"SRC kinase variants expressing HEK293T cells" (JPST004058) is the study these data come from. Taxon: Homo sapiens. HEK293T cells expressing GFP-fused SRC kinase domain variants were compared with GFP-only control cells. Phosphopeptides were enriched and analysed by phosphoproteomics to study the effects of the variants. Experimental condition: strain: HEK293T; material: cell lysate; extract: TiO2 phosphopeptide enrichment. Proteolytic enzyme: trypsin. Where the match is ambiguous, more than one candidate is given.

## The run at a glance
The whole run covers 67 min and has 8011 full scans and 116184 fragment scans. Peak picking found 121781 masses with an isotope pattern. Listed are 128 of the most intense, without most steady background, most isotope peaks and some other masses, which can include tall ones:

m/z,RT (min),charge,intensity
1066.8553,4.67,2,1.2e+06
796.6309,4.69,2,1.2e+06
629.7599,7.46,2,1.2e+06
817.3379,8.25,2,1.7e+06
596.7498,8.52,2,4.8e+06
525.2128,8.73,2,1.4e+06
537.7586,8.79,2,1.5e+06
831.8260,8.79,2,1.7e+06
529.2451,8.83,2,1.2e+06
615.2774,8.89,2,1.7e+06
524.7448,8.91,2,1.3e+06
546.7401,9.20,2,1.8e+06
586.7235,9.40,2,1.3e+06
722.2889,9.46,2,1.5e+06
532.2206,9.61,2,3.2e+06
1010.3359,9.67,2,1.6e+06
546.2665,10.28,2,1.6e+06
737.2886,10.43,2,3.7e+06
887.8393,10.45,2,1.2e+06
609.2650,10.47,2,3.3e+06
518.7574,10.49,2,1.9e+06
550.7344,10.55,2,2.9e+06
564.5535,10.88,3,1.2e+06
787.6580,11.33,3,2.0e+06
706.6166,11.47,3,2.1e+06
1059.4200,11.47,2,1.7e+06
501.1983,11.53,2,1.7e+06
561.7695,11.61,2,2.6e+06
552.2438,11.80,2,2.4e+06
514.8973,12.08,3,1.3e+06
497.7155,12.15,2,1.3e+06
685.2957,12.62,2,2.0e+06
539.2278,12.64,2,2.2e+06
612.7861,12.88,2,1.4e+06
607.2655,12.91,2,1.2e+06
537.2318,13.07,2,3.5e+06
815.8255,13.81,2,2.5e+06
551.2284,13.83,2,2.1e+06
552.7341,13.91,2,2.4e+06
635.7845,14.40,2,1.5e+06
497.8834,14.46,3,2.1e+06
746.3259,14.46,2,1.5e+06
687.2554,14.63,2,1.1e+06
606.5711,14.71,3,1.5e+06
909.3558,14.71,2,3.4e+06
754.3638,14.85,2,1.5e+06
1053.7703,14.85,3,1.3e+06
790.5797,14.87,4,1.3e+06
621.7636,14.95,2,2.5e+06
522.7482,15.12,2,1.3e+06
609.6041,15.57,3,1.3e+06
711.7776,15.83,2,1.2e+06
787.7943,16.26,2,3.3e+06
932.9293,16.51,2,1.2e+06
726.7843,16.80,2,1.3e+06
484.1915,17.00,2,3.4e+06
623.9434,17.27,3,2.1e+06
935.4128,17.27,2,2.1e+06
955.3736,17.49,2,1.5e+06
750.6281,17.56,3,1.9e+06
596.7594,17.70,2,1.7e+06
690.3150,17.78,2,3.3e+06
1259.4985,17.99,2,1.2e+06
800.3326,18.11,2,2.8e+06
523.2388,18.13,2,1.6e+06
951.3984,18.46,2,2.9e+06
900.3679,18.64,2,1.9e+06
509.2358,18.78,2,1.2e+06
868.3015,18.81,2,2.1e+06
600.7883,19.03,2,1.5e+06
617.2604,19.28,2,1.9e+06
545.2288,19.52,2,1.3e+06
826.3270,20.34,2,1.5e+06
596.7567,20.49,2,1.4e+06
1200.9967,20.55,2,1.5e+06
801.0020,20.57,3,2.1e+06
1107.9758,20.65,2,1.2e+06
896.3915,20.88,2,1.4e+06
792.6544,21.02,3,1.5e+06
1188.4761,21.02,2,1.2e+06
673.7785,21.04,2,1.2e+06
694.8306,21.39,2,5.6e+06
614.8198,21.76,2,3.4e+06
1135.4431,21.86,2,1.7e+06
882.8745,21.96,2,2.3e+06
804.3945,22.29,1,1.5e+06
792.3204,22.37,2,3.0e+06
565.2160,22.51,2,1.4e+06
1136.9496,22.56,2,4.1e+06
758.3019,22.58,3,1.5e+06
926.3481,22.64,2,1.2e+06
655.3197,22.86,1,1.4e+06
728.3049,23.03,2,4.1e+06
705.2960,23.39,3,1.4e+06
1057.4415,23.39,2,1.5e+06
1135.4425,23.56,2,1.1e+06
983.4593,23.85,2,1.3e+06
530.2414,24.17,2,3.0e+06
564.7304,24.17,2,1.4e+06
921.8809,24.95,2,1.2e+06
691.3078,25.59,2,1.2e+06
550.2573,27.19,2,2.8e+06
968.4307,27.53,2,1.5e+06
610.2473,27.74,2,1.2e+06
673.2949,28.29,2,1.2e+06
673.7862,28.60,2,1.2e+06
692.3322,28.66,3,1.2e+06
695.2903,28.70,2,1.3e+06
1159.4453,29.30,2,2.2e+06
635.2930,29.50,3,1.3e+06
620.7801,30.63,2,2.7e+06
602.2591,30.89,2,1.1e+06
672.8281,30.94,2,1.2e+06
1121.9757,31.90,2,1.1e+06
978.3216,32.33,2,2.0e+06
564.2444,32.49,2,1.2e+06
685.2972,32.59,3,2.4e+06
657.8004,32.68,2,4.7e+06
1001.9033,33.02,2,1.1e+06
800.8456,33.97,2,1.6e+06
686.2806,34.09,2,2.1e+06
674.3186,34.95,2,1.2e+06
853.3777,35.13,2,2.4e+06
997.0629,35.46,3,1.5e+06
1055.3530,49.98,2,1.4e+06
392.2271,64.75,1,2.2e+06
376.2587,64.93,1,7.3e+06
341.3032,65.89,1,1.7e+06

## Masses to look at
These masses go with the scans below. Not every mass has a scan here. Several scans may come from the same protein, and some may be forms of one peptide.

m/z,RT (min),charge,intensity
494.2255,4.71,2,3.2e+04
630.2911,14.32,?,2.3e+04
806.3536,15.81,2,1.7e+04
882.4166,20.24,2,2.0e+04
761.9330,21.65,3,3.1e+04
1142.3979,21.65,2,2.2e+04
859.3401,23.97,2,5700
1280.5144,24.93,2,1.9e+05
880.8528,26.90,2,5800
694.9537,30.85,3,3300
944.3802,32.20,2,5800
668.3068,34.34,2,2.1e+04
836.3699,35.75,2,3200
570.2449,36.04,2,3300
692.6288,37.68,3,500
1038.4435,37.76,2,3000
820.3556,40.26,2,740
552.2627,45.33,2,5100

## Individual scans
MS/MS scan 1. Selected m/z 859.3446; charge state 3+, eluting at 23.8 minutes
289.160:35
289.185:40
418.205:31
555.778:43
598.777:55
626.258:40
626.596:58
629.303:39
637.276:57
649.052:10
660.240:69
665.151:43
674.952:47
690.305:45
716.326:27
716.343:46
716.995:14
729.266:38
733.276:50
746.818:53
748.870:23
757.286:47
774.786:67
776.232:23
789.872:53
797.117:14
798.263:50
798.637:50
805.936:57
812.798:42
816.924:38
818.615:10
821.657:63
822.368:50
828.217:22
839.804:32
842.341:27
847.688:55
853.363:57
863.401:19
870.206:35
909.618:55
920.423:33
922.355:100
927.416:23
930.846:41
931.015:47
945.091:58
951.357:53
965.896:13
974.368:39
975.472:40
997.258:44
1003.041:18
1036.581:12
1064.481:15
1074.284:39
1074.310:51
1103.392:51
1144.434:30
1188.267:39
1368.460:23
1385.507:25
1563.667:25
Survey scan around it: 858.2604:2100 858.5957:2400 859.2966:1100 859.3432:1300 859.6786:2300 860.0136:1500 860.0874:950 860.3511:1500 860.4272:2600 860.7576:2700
Putative peptide: QDHPSSM[Oxidation]GVY[Phospho]GQESGGFSGPGENR
Certainty: 80%
Next best: QDHPS[Phospho]SM[Oxidation]GVYGQESGGFSGPGENR 5%; something unlisted 15%
The fragments leave the site open.
Fragment ions, assuming the first:
289.160:35 = y2
289.185:40 = ?
418.205:31 = y3
555.778:43 = ?
598.777:55 = ?
626.258:40 = ?
626.596:58 = ?
629.303:39 = y6
637.276:57 = ?
649.052:10 = ?
660.240:69 = ?
665.151:43 = ?
674.952:47 = ?
690.305:45 = ?
716.326:27 = y7
716.343:46 = ?
716.995:14 = ?
729.266:38 = ?
733.276:50 = ?
746.818:53 = ?
748.870:23 = ?
757.286:47 = ?
774.786:67 = ?
776.232:23 = ?
789.872:53 = ?
797.117:14 = ?
798.263:50 = ?
798.637:50 = ?
805.936:57 = ?
812.798:42 = ?
816.924:38 = ?
818.615:10 = ?
821.657:63 = ?
822.368:50 = ?
828.217:22 = ?
839.804:32 = ?
842.341:27 = ?
847.688:55 = ?
853.363:57 = ?
863.401:19 = y8
870.206:35 = ?
909.618:55 = ?
920.423:33 = y9
922.355:100 = ?
927.416:23 = ?
930.846:41 = b17 2+
931.015:47 = ?
945.091:58 = ?
951.357:53 = ?
965.896:13 = ?
974.368:39 = b18 2+
975.472:40 = ?
997.258:44 = ?
1003.041:18 = ?
1036.581:12 = ?
1064.481:15 = y11
1074.284:39 = ?
1074.310:51 = ?
1103.392:51 = ?
1144.434:30 = b22 2+
1188.267:39 = ?
1368.460:23 = ?
1385.507:25 = ?
1563.667:25 = ?

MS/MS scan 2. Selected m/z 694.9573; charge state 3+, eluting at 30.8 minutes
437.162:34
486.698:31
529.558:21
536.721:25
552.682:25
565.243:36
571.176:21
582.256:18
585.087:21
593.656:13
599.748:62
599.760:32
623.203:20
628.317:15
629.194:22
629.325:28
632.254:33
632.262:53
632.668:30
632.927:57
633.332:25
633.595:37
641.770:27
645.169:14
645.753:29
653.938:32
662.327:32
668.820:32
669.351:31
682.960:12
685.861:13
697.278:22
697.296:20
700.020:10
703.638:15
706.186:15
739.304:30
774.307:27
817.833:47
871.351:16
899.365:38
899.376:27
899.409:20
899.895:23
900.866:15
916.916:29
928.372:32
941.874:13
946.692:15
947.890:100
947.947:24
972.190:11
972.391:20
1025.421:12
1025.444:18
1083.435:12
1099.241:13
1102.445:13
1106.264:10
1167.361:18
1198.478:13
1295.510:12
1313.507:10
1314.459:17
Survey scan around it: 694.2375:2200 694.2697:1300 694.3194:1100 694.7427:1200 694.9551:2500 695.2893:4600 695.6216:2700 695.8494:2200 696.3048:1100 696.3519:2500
Putative peptide: STPYSAYDPETY[Phospho]TGHWK
Certainty: 99%
Fragment ions:
437.162:34 = internal SAYD
486.698:31 = y7 2+
529.558:21 = ?
536.721:25 = ?
552.682:25 = ?
565.243:36 = ?
571.176:21 = internal PETY[Phospho]
582.256:18 = internal PYSAY
585.087:21 = ?
593.656:13 = ?
599.748:62 = y9 2+
599.760:32 = ?
623.203:20 = ?
628.317:15 = y5
629.194:22 = ?
629.325:28 = ?
632.254:33 = ?
632.262:53 = y15 3+
632.668:30 = ?
632.927:57 = ?
633.332:25 = ?
633.595:37 = ?
641.770:27 = ?
645.169:14 = ?
645.753:29 = ?
653.938:32 = ?
662.327:32 = ?
668.820:32 = ?
669.351:31 = ?
682.960:12 = ?
685.861:13 = ?
697.278:22 = internal PYSAYD
697.296:20 = ?
700.020:10 = ?
703.638:15 = ?
706.186:15 = ?
739.304:30 = ?
774.307:27 = y12 2+
817.833:47 = y13 2+
871.351:16 = y6
899.365:38 = y14 2+
899.376:27 = ?
899.409:20 = ?
899.895:23 = ?
900.866:15 = ?
916.916:29 = ?
928.372:32 = ?
941.874:13 = ?
946.692:15 = ?
947.890:100 = y15 2+
947.947:24 = ?
972.190:11 = ?
972.391:20 = y7
1025.421:12 = ?
1025.444:18 = ?
1083.435:12 = y8-H2O
1099.241:13 = ?
1102.445:13 = ?
1106.264:10 = ?
1167.361:18 = ?
1198.478:13 = y9
1295.510:12 = y10-H2O
1313.507:10 = y10
1314.459:17 = ?

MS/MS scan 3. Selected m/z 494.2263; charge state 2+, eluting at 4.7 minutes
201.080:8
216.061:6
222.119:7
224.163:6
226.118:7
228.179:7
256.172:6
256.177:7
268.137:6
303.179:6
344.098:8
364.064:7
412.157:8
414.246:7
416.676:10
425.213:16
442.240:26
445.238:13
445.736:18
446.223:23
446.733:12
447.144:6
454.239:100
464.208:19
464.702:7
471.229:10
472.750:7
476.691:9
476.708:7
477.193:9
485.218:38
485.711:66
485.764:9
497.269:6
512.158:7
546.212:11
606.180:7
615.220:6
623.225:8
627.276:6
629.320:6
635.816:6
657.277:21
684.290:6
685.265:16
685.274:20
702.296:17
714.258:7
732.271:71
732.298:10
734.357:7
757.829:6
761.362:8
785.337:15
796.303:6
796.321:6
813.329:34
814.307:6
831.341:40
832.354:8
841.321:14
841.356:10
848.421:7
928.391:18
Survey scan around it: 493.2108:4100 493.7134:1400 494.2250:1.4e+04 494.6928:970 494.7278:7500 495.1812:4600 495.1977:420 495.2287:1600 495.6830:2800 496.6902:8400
Putative peptide: RVGEY[Phospho]QR
Certainty: 98%
Fragment ions:
201.080:8 = ?
216.061:6 = ?
222.119:7 = ?
224.163:6 = ?
226.118:7 = ?
228.179:7 = a2
256.172:6 = ?
256.177:7 = b2
268.137:6 = ?
303.179:6 = y2
344.098:8 = ?
364.064:7 = ?
412.157:8 = ?
414.246:7 = a4
416.676:10 = ?
425.213:16 = b4-NH3
442.240:26 = b4
445.238:13 = prec-H3PO4 2+
445.736:18 = ?
446.223:23 = ?
446.733:12 = ?
447.144:6 = ?
454.239:100 = ?
464.208:19 = ?
464.702:7 = ?
471.229:10 = ?
472.750:7 = ?
476.691:9 = ?
476.708:7 = ?
477.193:9 = ?
485.218:38 = prec-H2O 2+
485.711:66 = prec-NH3 2+
485.764:9 = ?
497.269:6 = ?
512.158:7 = ?
546.212:11 = y3
606.180:7 = ?
615.220:6 = ?
623.225:8 = ?
627.276:6 = ?
629.320:6 = ?
635.816:6 = ?
657.277:21 = a5
684.290:6 = ?
685.265:16 = ?
685.274:20 = b5
702.296:17 = ?
714.258:7 = y5-H2O
732.271:71 = y5
732.298:10 = ?
734.357:7 = ?
757.829:6 = ?
761.362:8 = ?
785.337:15 = a6
796.303:6 = b6-NH3
796.321:6 = ?
813.329:34 = b6
814.307:6 = y6-NH3
831.341:40 = y6
832.354:8 = ?
841.321:14 = ?
841.356:10 = ?
848.421:7 = ?
928.391:18 = ?

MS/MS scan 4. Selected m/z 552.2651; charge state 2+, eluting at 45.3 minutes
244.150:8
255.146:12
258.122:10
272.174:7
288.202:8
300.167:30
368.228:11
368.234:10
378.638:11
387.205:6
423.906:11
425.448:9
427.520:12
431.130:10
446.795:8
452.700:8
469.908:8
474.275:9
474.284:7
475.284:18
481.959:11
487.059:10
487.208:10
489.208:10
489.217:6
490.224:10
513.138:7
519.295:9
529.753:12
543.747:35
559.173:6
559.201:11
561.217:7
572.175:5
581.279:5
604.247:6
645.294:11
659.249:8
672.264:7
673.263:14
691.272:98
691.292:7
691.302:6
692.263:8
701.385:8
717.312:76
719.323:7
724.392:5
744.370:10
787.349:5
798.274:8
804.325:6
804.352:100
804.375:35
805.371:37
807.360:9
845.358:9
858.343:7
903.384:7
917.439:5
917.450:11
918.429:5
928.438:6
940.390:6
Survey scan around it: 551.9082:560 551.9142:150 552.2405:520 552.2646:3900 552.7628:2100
Putative peptide: WLLSDY[Phospho]VK
Certainty: 99%
Fragment ions:
244.150:8 = ?
255.146:12 = ?
258.122:10 = ?
272.174:7 = a2
288.202:8 = ?
300.167:30 = b2
368.228:11 = ?
368.234:10 = ?
378.638:11 = ?
387.205:6 = ?
423.906:11 = ?
425.448:9 = ?
427.520:12 = ?
431.130:10 = ?
446.795:8 = ?
452.700:8 = ?
469.908:8 = ?
474.275:9 = ?
474.284:7 = ?
475.284:18 = ?
481.959:11 = ?
487.059:10 = ?
487.208:10 = ?
489.208:10 = y3
489.217:6 = ?
490.224:10 = ?
513.138:7 = ?
519.295:9 = ?
529.753:12 = ?
543.747:35 = prec-NH3 2+
559.173:6 = ?
559.201:11 = ?
561.217:7 = ?
572.175:5 = ?
581.279:5 = ?
604.247:6 = y4
645.294:11 = ?
659.249:8 = ?
672.264:7 = ?
673.263:14 = y5-H2O
691.272:98 = y5
691.292:7 = ?
691.302:6 = ?
692.263:8 = ?
701.385:8 = ?
717.312:76 = ?
719.323:7 = ?
724.392:5 = ?
744.370:10 = ?
787.349:5 = ?
798.274:8 = ?
804.325:6 = ?
804.352:100 = y6
804.375:35 = ?
805.371:37 = ?
807.360:9 = ?
845.358:9 = ?
858.343:7 = b6
903.384:7 = ?
917.439:5 = y7
917.450:11 = ?
918.429:5 = ?
928.438:6 = ?
940.390:6 = ?

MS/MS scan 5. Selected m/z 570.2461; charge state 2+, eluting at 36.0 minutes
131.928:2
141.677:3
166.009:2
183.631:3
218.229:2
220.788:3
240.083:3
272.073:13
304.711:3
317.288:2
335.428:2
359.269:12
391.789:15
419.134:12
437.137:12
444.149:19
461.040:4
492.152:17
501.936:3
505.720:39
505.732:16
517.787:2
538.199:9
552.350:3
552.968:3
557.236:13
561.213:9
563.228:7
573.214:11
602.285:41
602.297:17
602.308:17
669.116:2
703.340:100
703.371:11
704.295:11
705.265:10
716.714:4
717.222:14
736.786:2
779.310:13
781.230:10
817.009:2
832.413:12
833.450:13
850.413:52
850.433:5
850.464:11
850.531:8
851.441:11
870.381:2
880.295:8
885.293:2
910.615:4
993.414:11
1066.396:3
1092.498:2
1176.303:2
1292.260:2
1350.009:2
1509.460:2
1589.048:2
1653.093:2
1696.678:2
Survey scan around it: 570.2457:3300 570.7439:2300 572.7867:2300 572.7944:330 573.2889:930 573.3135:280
Putative peptide: EC[Carbamidomethyl]FTY[Phospho]VLK
Certainty: 99%
Fragment ions:
131.928:2 = ?
141.677:3 = ?
166.009:2 = ?
183.631:3 = ?
218.229:2 = ?
220.788:3 = ?
240.083:3 = ?
272.073:13 = b2-H2O
304.711:3 = ?
317.288:2 = ?
335.428:2 = ?
359.269:12 = y3
391.789:15 = ?
419.134:12 = b3-H2O
437.137:12 = ?
444.149:19 = ?
461.040:4 = ?
492.152:17 = internal FTY[Phospho]
501.936:3 = ?
505.720:39 = y7 2+
505.732:16 = ?
517.787:2 = ?
538.199:9 = b4
552.350:3 = ?
552.968:3 = ?
557.236:13 = internal TY[Phospho]VL
561.213:9 = ?
563.228:7 = ?
573.214:11 = ?
602.285:41 = ?
602.297:17 = y4
602.308:17 = ?
669.116:2 = ?
703.340:100 = y5
703.371:11 = ?
704.295:11 = ?
705.265:10 = ?
716.714:4 = ?
717.222:14 = ?
736.786:2 = ?
779.310:13 = ?
781.230:10 = b5
817.009:2 = ?
832.413:12 = y6-H2O
833.450:13 = ?
850.413:52 = y6
850.433:5 = ?
850.464:11 = ?
850.531:8 = ?
851.441:11 = ?
870.381:2 = ?
880.295:8 = b6
885.293:2 = ?
910.615:4 = ?
993.414:11 = y7-NH3
1066.396:3 = ?
1092.498:2 = ?
1176.303:2 = ?
1292.260:2 = ?
1350.009:2 = ?
1509.460:2 = ?
1589.048:2 = ?
1653.093:2 = ?
1696.678:2 = ?

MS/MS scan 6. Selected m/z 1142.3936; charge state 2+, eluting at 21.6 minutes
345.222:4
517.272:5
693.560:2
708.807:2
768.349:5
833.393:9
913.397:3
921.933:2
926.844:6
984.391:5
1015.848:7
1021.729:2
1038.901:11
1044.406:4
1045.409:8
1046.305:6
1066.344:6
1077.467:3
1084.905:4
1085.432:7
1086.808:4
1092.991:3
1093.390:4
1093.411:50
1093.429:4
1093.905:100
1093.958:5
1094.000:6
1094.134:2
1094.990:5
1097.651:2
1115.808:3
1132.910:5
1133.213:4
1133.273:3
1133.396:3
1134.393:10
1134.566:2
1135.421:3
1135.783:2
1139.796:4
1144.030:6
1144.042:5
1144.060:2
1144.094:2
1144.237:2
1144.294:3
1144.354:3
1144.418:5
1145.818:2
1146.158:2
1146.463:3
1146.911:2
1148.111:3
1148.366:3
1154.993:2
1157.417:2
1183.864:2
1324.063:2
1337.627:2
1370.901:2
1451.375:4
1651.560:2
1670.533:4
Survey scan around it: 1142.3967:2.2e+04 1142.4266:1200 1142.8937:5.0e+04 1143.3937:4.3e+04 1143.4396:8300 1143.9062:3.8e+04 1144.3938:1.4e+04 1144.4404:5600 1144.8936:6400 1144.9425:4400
Putative peptide: [Acetyl]-S[Phospho]NGY[Phospho]EDHMAEDC[Carbamidomethyl]RGDIGR
Certainty: 90%
Fragment ions:
345.222:4 = y3
517.272:5 = y5
693.560:2 = ?
708.807:2 = y12 2+
768.349:5 = ?
833.393:9 = y7
913.397:3 = ?
921.933:2 = ?
926.844:6 = ?
984.391:5 = ?
1015.848:7 = ?
1021.729:2 = ?
1038.901:11 = ?
1044.406:4 = ?
1045.409:8 = ?
1046.305:6 = ?
1066.344:6 = ?
1077.467:3 = y9
1084.905:4 = ?
1085.432:7 = ?
1086.808:4 = ?
1092.991:3 = ?
1093.390:4 = ?
1093.411:50 = prec-H3PO4 2+
1093.429:4 = ?
1093.905:100 = prec-H3PO4 2+ 13C
1093.958:5 = ?
1094.000:6 = ?
1094.134:2 = ?
1094.990:5 = ?
1097.651:2 = ?
1115.808:3 = ?
1132.910:5 = ?
1133.213:4 = ?
1133.273:3 = ?
1133.396:3 = prec-H2O 2+
1134.393:10 = ?
1134.566:2 = ?
1135.421:3 = ?
1135.783:2 = ?
1139.796:4 = ?
1144.030:6 = ?
1144.042:5 = ?
1144.060:2 = ?
1144.094:2 = ?
1144.237:2 = ?
1144.294:3 = ?
1144.354:3 = ?
1144.418:5 = ?
1145.818:2 = ?
1146.158:2 = ?
1146.463:3 = ?
1146.911:2 = ?
1148.111:3 = ?
1148.366:3 = ?
1154.993:2 = ?
1157.417:2 = ?
1183.864:2 = ?
1324.063:2 = ?
1337.627:2 = ?
1370.901:2 = ?
1451.375:4 = b11
1651.560:2 = ?
1670.533:4 = ?

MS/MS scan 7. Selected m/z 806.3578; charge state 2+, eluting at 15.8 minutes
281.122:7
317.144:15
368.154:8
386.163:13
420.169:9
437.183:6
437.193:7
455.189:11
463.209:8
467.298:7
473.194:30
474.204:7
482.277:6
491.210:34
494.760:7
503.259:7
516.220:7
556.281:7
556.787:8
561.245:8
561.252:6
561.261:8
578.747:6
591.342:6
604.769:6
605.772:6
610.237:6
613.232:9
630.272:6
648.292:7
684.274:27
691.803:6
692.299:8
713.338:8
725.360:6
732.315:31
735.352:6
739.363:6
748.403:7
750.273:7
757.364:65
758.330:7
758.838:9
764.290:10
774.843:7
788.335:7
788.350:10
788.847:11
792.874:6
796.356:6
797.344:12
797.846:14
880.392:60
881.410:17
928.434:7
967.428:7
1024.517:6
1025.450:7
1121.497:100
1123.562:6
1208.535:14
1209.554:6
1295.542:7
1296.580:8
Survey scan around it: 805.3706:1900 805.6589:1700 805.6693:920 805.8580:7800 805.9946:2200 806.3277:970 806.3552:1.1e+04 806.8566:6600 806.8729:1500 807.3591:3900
Putative peptide: AASSSSPGSPVASS[Phospho]PSR
Certainty: 60%
Next best: AASSSSPGSPVASSPS[Phospho]R 25%; AASSSSPGSPVAS[Phospho]SPSR 10%
The fragments leave the site open.
Fragment ions, assuming the first:
281.122:7 = ?
317.144:15 = b4
368.154:8 = ?
386.163:13 = b5-H2O
420.169:9 = ?
437.183:6 = ?
437.193:7 = ?
455.189:11 = ?
463.209:8 = ?
467.298:7 = ?
473.194:30 = b6-H2O
474.204:7 = ?
482.277:6 = ?
491.210:34 = b6
494.760:7 = ?
503.259:7 = ?
516.220:7 = ?
556.281:7 = ?
556.787:8 = ?
561.245:8 = ?
561.252:6 = y11 2+
561.261:8 = ?
578.747:6 = ?
591.342:6 = ?
604.769:6 = y12 2+
605.772:6 = ?
610.237:6 = ?
613.232:9 = y5
630.272:6 = ?
648.292:7 = y13 2+
684.274:27 = y6
691.803:6 = y14 2+
692.299:8 = y14 2+ 13C
713.338:8 = ?
725.360:6 = ?
732.315:31 = b9
735.352:6 = ?
739.363:6 = ?
748.403:7 = ?
750.273:7 = ?
757.364:65 = prec-H3PO4 2+
758.330:7 = ?
758.838:9 = ?
764.290:10 = ?
774.843:7 = ?
788.335:7 = ?
788.350:10 = ?
788.847:11 = ?
792.874:6 = ?
796.356:6 = ?
797.344:12 = prec-H2O 2+
797.846:14 = prec-NH3 2+
880.392:60 = y8
881.410:17 = ?
928.434:7 = b11
967.428:7 = y9
1024.517:6 = ?
1025.450:7 = ?
1121.497:100 = y11
1123.562:6 = ?
1208.535:14 = y12
1209.554:6 = ?
1295.542:7 = y13
1296.580:8 = ?

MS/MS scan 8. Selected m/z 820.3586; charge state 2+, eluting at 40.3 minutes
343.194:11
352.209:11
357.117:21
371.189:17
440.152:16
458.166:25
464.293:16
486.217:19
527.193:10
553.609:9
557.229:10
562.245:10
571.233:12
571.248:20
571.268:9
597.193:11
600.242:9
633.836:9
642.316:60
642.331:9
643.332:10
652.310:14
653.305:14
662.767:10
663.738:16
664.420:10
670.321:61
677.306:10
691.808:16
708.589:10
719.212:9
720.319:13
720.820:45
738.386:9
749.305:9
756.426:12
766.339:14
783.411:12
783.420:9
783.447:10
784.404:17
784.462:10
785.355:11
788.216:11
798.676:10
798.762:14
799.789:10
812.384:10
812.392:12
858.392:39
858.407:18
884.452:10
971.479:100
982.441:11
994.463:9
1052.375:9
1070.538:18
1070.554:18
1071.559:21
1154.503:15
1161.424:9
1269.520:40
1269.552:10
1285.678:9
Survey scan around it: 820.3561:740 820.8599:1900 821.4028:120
Putative peptide: AEGLDC[Carbamidomethyl]SY[Phospho]TVLFGK
Certainty: 75%
Next best: AEGLDC[Carbamidomethyl]S[Phospho]YTVLFGK 10%; AEGLDC[Carbamidomethyl]SYT[Phospho]VLFGK 5%
The fragments leave the site open.
Fragment ions, assuming the first:
343.194:11 = ?
352.209:11 = ?
357.117:21 = ?
371.189:17 = b4
440.152:16 = ?
458.166:25 = ?
464.293:16 = y4
486.217:19 = b5
527.193:10 = ?
553.609:9 = ?
557.229:10 = ?
562.245:10 = ?
571.233:12 = ?
571.248:20 = ?
571.268:9 = ?
597.193:11 = ?
600.242:9 = ?
633.836:9 = ?
642.316:60 = ?
642.331:9 = ?
643.332:10 = ?
652.310:14 = ?
653.305:14 = ?
662.767:10 = ?
663.738:16 = ?
664.420:10 = ?
670.321:61 = ?
677.306:10 = ?
691.808:16 = y11 2+
708.589:10 = ?
719.212:9 = ?
720.319:13 = y12 2+
720.820:45 = ?
738.386:9 = ?
749.305:9 = ?
756.426:12 = ?
766.339:14 = ?
783.411:12 = ?
783.420:9 = ?
783.447:10 = ?
784.404:17 = ?
784.462:10 = ?
785.355:11 = ?
788.216:11 = ?
798.676:10 = ?
798.762:14 = ?
799.789:10 = ?
812.384:10 = ?
812.392:12 = ?
858.392:39 = ?
858.407:18 = ?
884.452:10 = ?
971.479:100 = ?
982.441:11 = ?
994.463:9 = y8
1052.375:9 = ?
1070.538:18 = ?
1070.554:18 = ?
1071.559:21 = ?
1154.503:15 = y9
1161.424:9 = ?
1269.520:40 = y10
1269.552:10 = ?
1285.678:9 = ?

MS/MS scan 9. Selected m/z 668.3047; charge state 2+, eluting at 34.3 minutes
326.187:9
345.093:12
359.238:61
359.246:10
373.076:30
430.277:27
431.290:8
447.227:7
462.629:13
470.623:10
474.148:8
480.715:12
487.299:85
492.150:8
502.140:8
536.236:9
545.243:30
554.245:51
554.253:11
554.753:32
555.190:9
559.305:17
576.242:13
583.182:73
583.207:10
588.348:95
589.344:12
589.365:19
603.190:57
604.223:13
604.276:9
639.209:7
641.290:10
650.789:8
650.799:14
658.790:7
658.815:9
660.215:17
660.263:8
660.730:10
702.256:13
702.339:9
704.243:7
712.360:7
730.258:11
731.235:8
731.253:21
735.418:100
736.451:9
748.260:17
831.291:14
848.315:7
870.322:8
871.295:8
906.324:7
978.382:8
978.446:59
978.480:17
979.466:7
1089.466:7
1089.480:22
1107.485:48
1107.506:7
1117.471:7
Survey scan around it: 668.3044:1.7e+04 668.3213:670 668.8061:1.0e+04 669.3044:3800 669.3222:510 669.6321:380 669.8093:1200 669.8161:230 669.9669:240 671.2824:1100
Putative peptide: EVEY[Phospho]FTGALAR
Certainty: 99%
Fragment ions:
326.187:9 = ?
345.093:12 = ?
359.238:61 = y3
359.246:10 = ?
373.076:30 = ?
430.277:27 = y4
431.290:8 = ?
447.227:7 = ?
462.629:13 = ?
470.623:10 = ?
474.148:8 = ?
480.715:12 = y8-H2O 2+
487.299:85 = y5
492.150:8 = internal Y[Phospho]FT
502.140:8 = ?
536.236:9 = ?
545.243:30 = y9-H2O 2+
554.245:51 = y9 2+
554.253:11 = ?
554.753:32 = ?
555.190:9 = ?
559.305:17 = ?
576.242:13 = ?
583.182:73 = b4-H2O
583.207:10 = ?
588.348:95 = y6
589.344:12 = ?
589.365:19 = ?
603.190:57 = ?
604.223:13 = ?
604.276:9 = ?
639.209:7 = ?
641.290:10 = ?
650.789:8 = ?
650.799:14 = ?
658.790:7 = ?
658.815:9 = ?
660.215:17 = ?
660.263:8 = ?
660.730:10 = ?
702.256:13 = ?
702.339:9 = ?
704.243:7 = ?
712.360:7 = ?
730.258:11 = b5-H2O
731.235:8 = ?
731.253:21 = ?
735.418:100 = y7
736.451:9 = ?
748.260:17 = b5
831.291:14 = b6-H2O
848.315:7 = ?
870.322:8 = ?
871.295:8 = ?
906.324:7 = b7
978.382:8 = ?
978.446:59 = y8
978.480:17 = ?
979.466:7 = ?
1089.466:7 = ?
1089.480:22 = y9-H2O
1107.485:48 = y9
1107.506:7 = ?
1117.471:7 = ?

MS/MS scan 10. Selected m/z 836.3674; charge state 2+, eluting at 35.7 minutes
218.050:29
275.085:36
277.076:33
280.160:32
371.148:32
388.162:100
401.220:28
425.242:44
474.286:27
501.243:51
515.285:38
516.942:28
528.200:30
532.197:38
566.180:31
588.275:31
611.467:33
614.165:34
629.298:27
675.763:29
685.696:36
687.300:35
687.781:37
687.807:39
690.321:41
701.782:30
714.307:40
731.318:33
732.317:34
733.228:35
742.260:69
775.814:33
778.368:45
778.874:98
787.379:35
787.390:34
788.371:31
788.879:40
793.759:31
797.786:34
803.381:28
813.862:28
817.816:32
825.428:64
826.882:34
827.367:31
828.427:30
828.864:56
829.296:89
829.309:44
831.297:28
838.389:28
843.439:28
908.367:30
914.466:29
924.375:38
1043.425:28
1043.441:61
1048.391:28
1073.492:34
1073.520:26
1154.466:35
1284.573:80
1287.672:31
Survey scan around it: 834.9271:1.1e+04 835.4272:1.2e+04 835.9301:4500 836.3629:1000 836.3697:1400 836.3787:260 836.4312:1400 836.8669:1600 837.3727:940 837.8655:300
Putative peptide: NC[Carbamidomethyl]ILQTLSSPDS[Phospho]EK
Certainty: 55%
Next best: NC[Carbamidomethyl]ILQTLSS[Phospho]PDSEK 30%
The fragments leave the site open.
Fragment ions, assuming the first:
218.050:29 = ?
275.085:36 = b2
277.076:33 = ?
280.160:32 = ?
371.148:32 = ?
388.162:100 = b3
401.220:28 = ?
425.242:44 = ?
474.286:27 = ?
501.243:51 = b4
515.285:38 = ?
516.942:28 = ?
528.200:30 = ?
532.197:38 = ?
566.180:31 = ?
588.275:31 = ?
611.467:33 = ?
614.165:34 = ?
629.298:27 = b5
675.763:29 = ?
685.696:36 = ?
687.300:35 = ?
687.781:37 = ?
687.807:39 = ?
690.321:41 = y12-H2O 2+
701.782:30 = ?
714.307:40 = ?
731.318:33 = y7-H3PO4
732.317:34 = ?
733.228:35 = ?
742.260:69 = y6
775.814:33 = ?
778.368:45 = ?
778.874:98 = ?
787.379:35 = prec-H3PO4 2+
787.390:34 = ?
788.371:31 = ?
788.879:40 = ?
793.759:31 = ?
797.786:34 = ?
803.381:28 = ?
813.862:28 = ?
817.816:32 = ?
825.428:64 = b7-H2O
826.882:34 = ?
827.367:31 = prec-H2O 2+
828.427:30 = ?
828.864:56 = ?
829.296:89 = y7
829.309:44 = ?
831.297:28 = ?
838.389:28 = ?
843.439:28 = b7
908.367:30 = ?
914.466:29 = ?
924.375:38 = y8-H2O
1043.425:28 = y9
1043.441:61 = ?
1048.391:28 = ?
1073.492:34 = ?
1073.520:26 = y10-H3PO4
1154.466:35 = y10-NH3
1284.573:80 = y11
1287.672:31 = ?

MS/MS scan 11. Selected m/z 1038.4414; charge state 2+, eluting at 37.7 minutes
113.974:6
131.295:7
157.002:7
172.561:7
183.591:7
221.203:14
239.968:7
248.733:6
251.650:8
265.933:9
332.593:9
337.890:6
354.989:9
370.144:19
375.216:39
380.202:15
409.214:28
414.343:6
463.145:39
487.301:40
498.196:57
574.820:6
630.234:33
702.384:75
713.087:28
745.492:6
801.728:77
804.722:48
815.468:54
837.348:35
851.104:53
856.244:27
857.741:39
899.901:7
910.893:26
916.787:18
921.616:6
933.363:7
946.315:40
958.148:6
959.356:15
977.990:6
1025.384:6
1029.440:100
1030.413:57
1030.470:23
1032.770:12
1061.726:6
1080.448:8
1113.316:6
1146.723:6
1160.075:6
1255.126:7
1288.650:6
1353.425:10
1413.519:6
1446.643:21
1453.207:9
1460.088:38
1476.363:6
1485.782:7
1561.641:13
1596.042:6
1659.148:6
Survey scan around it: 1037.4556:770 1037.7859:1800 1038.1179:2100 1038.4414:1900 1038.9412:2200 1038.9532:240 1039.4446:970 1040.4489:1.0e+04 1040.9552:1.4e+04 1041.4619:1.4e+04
Putative peptide: QEQEDY[Phospho]QEMLQSLAQR
Certainty: 45%
Next best: something unlisted 55%
Fragment ions:
113.974:6 = ?
131.295:7 = ?
157.002:7 = ?
172.561:7 = ?
183.591:7 = ?
221.203:14 = ?
239.968:7 = ?
248.733:6 = ?
251.650:8 = ?
265.933:9 = ?
332.593:9 = ?
337.890:6 = ?
354.989:9 = ?
370.144:19 = ?
375.216:39 = ?
380.202:15 = ?
409.214:28 = ?
414.343:6 = ?
463.145:39 = ?
487.301:40 = y4
498.196:57 = ?
574.820:6 = ?
630.234:33 = b5
702.384:75 = y6
713.087:28 = ?
745.492:6 = ?
801.728:77 = ?
804.722:48 = ?
815.468:54 = y7
837.348:35 = y13-NH3 2+
851.104:53 = ?
856.244:27 = b6-NH3
857.741:39 = ?
899.901:7 = ?
910.893:26 = ?
916.787:18 = ?
921.616:6 = ?
933.363:7 = ?
946.315:40 = ?
958.148:6 = ?
959.356:15 = ?
977.990:6 = ?
1025.384:6 = ?
1029.440:100 = prec-H2O 2+
1030.413:57 = ?
1030.470:23 = ?
1032.770:12 = ?
1061.726:6 = ?
1080.448:8 = ?
1113.316:6 = ?
1146.723:6 = ?
1160.075:6 = ?
1255.126:7 = ?
1288.650:6 = ?
1353.425:10 = ?
1413.519:6 = ?
1446.643:21 = y11
1453.207:9 = ?
1460.088:38 = ?
1476.363:6 = ?
1485.782:7 = ?
1561.641:13 = y12
1596.042:6 = ?
1659.148:6 = ?

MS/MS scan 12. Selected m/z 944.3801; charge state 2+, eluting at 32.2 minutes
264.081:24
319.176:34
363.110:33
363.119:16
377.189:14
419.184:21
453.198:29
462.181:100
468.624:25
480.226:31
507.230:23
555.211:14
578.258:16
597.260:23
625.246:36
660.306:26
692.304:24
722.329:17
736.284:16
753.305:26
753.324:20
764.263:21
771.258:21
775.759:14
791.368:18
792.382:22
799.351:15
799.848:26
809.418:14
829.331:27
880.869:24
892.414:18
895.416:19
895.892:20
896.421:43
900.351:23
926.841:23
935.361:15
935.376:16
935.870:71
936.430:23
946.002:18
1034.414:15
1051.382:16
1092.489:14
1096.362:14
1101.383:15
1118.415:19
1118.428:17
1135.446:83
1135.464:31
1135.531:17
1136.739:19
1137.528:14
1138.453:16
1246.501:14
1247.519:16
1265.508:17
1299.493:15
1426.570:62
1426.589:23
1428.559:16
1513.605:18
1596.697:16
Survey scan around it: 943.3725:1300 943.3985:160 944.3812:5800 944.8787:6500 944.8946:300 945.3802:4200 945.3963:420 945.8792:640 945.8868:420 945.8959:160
Putative peptide: C[Carbamidomethyl]MAVYQTY[Phospho]VNAMNDK
Certainty: 99%
Fragment ions:
264.081:24 = a2
319.176:34 = ?
363.110:33 = ?
363.119:16 = b3
377.189:14 = ?
419.184:21 = ?
453.198:29 = ?
462.181:100 = b4
468.624:25 = ?
480.226:31 = ?
507.230:23 = y4
555.211:14 = ?
578.258:16 = y5
597.260:23 = ?
625.246:36 = b5
660.306:26 = ?
692.304:24 = y6
722.329:17 = ?
736.284:16 = b6-NH3
753.305:26 = b6
753.324:20 = ?
764.263:21 = ?
771.258:21 = ?
775.759:14 = ?
791.368:18 = y7
792.382:22 = ?
799.351:15 = ?
799.848:26 = ?
809.418:14 = ?
829.331:27 = ?
880.869:24 = ?
892.414:18 = ?
895.416:19 = ?
895.892:20 = ?
896.421:43 = ?
900.351:23 = ?
926.841:23 = ?
935.361:15 = ?
935.376:16 = prec-H2O 2+
935.870:71 = prec-NH3 2+
936.430:23 = ?
946.002:18 = ?
1034.414:15 = y8
1051.382:16 = ?
1092.489:14 = ?
1096.362:14 = ?
1101.383:15 = ?
1118.415:19 = ?
1118.428:17 = y9-NH3
1135.446:83 = y9
1135.464:31 = ?
1135.531:17 = ?
1136.739:19 = ?
1137.528:14 = ?
1138.453:16 = ?
1246.501:14 = y10-NH3
1247.519:16 = ?
1265.508:17 = ?
1299.493:15 = ?
1426.570:62 = y11
1426.589:23 = ?
1428.559:16 = ?
1513.605:18 = ?
1596.697:16 = y13

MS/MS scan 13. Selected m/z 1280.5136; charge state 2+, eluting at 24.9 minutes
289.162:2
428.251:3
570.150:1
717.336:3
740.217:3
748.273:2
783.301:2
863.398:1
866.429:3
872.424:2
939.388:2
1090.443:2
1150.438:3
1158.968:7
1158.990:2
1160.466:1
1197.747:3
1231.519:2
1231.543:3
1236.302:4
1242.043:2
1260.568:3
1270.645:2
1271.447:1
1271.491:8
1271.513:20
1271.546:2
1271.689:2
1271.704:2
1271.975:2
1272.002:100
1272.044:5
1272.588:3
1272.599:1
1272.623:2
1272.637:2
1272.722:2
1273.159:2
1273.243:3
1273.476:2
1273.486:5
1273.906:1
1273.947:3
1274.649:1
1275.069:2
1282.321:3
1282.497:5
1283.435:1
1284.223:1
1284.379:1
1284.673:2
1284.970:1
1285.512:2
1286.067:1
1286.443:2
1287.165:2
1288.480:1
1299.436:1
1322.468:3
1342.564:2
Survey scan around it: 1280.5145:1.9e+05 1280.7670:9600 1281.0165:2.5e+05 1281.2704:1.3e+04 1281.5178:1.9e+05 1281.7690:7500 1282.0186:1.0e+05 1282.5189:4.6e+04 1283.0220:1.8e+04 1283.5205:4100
Putative peptide: QDHPSSMGVYGQES[Phospho]GGFSGPGENR
Certainty: 50%
Next best: QDHPSSMGVY[Phospho]GQESGGFSGPGENR 35%; QDHPSSMGVYGQESGGFS[Phospho]GPGENR 5%
The fragments leave the site open.
Fragment ions, assuming the first:
289.162:2 = y2
428.251:3 = ?
570.150:1 = ?
717.336:3 = ?
740.217:3 = ?
748.273:2 = ?
783.301:2 = b7
863.398:1 = y8
866.429:3 = ?
872.424:2 = ?
939.388:2 = b9
1090.443:2 = y21 2+
1150.438:3 = y22-NH3 2+
1158.968:7 = y22 2+
1158.990:2 = ?
1160.466:1 = ?
1197.747:3 = ?
1231.519:2 = prec-H3PO4 2+
1231.543:3 = ?
1236.302:4 = ?
1242.043:2 = ?
1260.568:3 = ?
1270.645:2 = ?
1271.447:1 = ?
1271.491:8 = ?
1271.513:20 = prec-H2O 2+
1271.546:2 = ?
1271.689:2 = ?
1271.704:2 = ?
1271.975:2 = ?
1272.002:100 = prec-NH3 2+
1272.044:5 = ?
1272.588:3 = ?
1272.599:1 = ?
1272.623:2 = ?
1272.637:2 = ?
1272.722:2 = ?
1273.159:2 = ?
1273.243:3 = ?
1273.476:2 = ?
1273.486:5 = y12
1273.906:1 = ?
1273.947:3 = ?
1274.649:1 = ?
1275.069:2 = ?
1282.321:3 = ?
1282.497:5 = ?
1283.435:1 = ?
1284.223:1 = ?
1284.379:1 = ?
1284.673:2 = ?
1284.970:1 = ?
1285.512:2 = ?
1286.067:1 = ?
1286.443:2 = ?
1287.165:2 = ?
1288.480:1 = ?
1299.436:1 = ?
1322.468:3 = ?
1342.564:2 = ?

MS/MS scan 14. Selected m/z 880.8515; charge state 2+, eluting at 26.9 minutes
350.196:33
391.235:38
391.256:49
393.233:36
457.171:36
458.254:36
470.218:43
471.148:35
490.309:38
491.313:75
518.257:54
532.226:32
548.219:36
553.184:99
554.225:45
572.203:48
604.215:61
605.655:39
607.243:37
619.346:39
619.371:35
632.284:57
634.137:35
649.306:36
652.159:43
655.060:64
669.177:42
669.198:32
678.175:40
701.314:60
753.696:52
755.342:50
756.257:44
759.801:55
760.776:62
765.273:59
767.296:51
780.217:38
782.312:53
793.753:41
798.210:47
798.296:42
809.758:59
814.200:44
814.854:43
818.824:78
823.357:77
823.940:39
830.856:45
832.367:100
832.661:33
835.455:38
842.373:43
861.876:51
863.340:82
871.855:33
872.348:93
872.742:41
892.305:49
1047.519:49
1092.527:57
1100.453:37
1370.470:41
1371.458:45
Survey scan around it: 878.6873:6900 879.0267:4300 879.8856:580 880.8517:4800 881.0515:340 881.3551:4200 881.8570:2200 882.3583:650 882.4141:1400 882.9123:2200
Putative peptide: ENET[Phospho]DEENTEVMIK
Certainty: 90%
Fragment ions:
350.196:33 = ?
391.235:38 = y3
391.256:49 = ?
393.233:36 = ?
457.171:36 = ?
458.254:36 = ?
470.218:43 = ?
471.148:35 = ?
490.309:38 = y4
491.313:75 = ?
518.257:54 = ?
532.226:32 = ?
548.219:36 = ?
553.184:99 = ?
554.225:45 = ?
572.203:48 = ?
604.215:61 = ?
605.655:39 = ?
607.243:37 = ?
619.346:39 = y5
619.371:35 = ?
632.284:57 = ?
634.137:35 = ?
649.306:36 = ?
652.159:43 = b5-NH3
655.060:64 = ?
669.177:42 = b5
669.198:32 = ?
678.175:40 = ?
701.314:60 = ?
753.696:52 = ?
755.342:50 = ?
756.257:44 = ?
759.801:55 = ?
760.776:62 = ?
765.273:59 = ?
767.296:51 = ?
780.217:38 = b6-H2O
782.312:53 = ?
793.753:41 = ?
798.210:47 = b6
798.296:42 = ?
809.758:59 = ?
814.200:44 = ?
814.854:43 = ?
818.824:78 = ?
823.357:77 = ?
823.940:39 = ?
830.856:45 = ?
832.367:100 = ?
832.661:33 = ?
835.455:38 = ?
842.373:43 = ?
861.876:51 = ?
863.340:82 = ?
871.855:33 = prec-H2O 2+
872.348:93 = prec-NH3 2+
872.742:41 = ?
892.305:49 = ?
1047.519:49 = ?
1092.527:57 = y9
1100.453:37 = ?
1370.470:41 = b11
1371.458:45 = ?

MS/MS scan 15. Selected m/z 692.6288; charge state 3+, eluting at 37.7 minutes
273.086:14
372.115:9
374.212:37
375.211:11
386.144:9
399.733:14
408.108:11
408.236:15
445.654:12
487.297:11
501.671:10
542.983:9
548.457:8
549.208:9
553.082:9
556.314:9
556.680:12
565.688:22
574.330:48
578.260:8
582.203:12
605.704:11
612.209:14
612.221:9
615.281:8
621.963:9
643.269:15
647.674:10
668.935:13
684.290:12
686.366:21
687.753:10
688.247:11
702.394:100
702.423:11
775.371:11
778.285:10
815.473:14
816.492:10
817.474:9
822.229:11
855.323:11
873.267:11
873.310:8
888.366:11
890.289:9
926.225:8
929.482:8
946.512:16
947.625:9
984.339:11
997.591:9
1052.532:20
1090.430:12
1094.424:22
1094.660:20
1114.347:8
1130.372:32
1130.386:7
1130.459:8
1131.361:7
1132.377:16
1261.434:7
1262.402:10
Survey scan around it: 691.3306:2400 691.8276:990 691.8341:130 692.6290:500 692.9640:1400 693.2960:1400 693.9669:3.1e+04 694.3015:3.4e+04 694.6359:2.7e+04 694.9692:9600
Putative peptide: QEQEDY[Phospho]QEMLQSLAQR
Certainty: 90%
Fragment ions:
273.086:14 = ?
372.115:9 = ?
374.212:37 = y3
375.211:11 = ?
386.144:9 = ?
399.733:14 = y7-NH3 2+
408.108:11 = ?
408.236:15 = y7 2+
445.654:12 = ?
487.297:11 = y4
501.671:10 = ?
542.983:9 = ?
548.457:8 = ?
549.208:9 = ?
553.082:9 = ?
556.314:9 = y5-H2O
556.680:12 = ?
565.688:22 = ?
574.330:48 = y5
578.260:8 = ?
582.203:12 = ?
605.704:11 = ?
612.209:14 = ?
612.221:9 = b5-H2O
615.281:8 = ?
621.963:9 = ?
643.269:15 = ?
647.674:10 = ?
668.935:13 = ?
684.290:12 = ?
686.366:21 = ?
687.753:10 = ?
688.247:11 = ?
702.394:100 = y6
702.423:11 = ?
775.371:11 = ?
778.285:10 = ?
815.473:14 = y7
816.492:10 = ?
817.474:9 = ?
822.229:11 = ?
855.323:11 = ?
873.267:11 = b6
873.310:8 = ?
888.366:11 = ?
890.289:9 = ?
926.225:8 = ?
929.482:8 = y8-NH3
946.512:16 = y8
947.625:9 = ?
984.339:11 = ?
997.591:9 = ?
1052.532:20 = ?
1090.430:12 = ?
1094.424:22 = ?
1094.660:20 = ?
1114.347:8 = ?
1130.372:32 = b8
1130.386:7 = ?
1130.459:8 = ?
1131.361:7 = ?
1132.377:16 = ?
1261.434:7 = ?
1262.402:10 = ?

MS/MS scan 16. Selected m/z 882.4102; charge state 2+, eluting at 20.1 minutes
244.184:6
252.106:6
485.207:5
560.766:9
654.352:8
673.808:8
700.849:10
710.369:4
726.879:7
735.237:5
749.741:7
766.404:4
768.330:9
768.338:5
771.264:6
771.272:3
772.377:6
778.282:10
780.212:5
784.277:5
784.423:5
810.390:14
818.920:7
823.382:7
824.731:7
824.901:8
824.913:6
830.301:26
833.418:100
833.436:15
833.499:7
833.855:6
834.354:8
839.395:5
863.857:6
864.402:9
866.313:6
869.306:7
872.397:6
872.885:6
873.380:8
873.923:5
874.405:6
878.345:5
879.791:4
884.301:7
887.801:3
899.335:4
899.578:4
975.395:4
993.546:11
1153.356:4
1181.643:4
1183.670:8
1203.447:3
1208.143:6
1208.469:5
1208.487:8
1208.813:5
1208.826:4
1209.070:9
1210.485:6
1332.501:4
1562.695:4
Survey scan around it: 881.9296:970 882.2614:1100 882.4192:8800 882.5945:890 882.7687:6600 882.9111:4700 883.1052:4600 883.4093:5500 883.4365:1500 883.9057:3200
Putative peptide: no reliable match

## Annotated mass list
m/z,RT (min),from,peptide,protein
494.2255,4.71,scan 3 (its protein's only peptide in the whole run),RVGEY[Phospho]QR,RRM2 (rests on one peptide)
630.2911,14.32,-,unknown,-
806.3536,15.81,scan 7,AASSSSPGSPVASS[Phospho]PSR (site uncertain),GBF1
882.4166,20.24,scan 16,unknown,-
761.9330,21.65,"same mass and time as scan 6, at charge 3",[Acetyl]-S[Phospho]NGY[Phospho]EDHMAEDC[Carbamidomethyl]RGDIGR,ELAVL1
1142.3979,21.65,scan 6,[Acetyl]-S[Phospho]NGY[Phospho]EDHMAEDC[Carbamidomethyl]RGDIGR,ELAVL1
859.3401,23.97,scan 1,QDHPSSM[Oxidation]GVY[Phospho]GQESGGFSGPGENR (site uncertain),EWSR1
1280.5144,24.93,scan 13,QDHPSSMGVYGQES[Phospho]GGFSGPGENR (site uncertain),EWSR1
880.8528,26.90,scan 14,ENET[Phospho]DEENTEVMIK,UPF2
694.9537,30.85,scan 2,STPYSAYDPETY[Phospho]TGHWK,TRMT2A
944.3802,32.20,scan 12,C[Carbamidomethyl]MAVYQTY[Phospho]VNAMNDK,CPSF3
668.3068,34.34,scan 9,EVEY[Phospho]FTGALAR,ALKBH2
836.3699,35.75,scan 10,NC[Carbamidomethyl]ILQTLSSPDS[Phospho]EK (site uncertain),KIZ
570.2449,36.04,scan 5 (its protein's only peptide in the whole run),EC[Carbamidomethyl]FTY[Phospho]VLK,XPNPEP1 (rests on one peptide)
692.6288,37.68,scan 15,QEQEDY[Phospho]QEMLQSLAQR,UPF2
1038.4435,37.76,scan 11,QEQEDY[Phospho]QEMLQSLAQR (only a guess),"UPF2, if the peptide is right"
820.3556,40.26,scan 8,AEGLDC[Carbamidomethyl]SY[Phospho]TVLFGK (site uncertain),ALKBH2
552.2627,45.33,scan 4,WLLSDY[Phospho]VK,CPSF3

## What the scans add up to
- Scans 4 and 12: 2 peptides of Cleavage and polyadenylation specificity factor subunit 3 (CPSF3, Q9UKF6). These scans cover residues 105-112 and 278-292 of its 684 residues.
- Scans 8 and 9: 2 peptides of DNA oxidative demethylase ALKBH2 (ALKBH2, Q6NS38). These scans cover residues 62-75 and 88-98 of its 261 residues.
- Scans 14 and 15: 2 peptides of Regulator of nonsense transcripts 2 (UPF2, Q9HAU5). These scans cover residues 1085-1098 and 1223-1238 of its 1272 residues. Scan 11 may belong here too.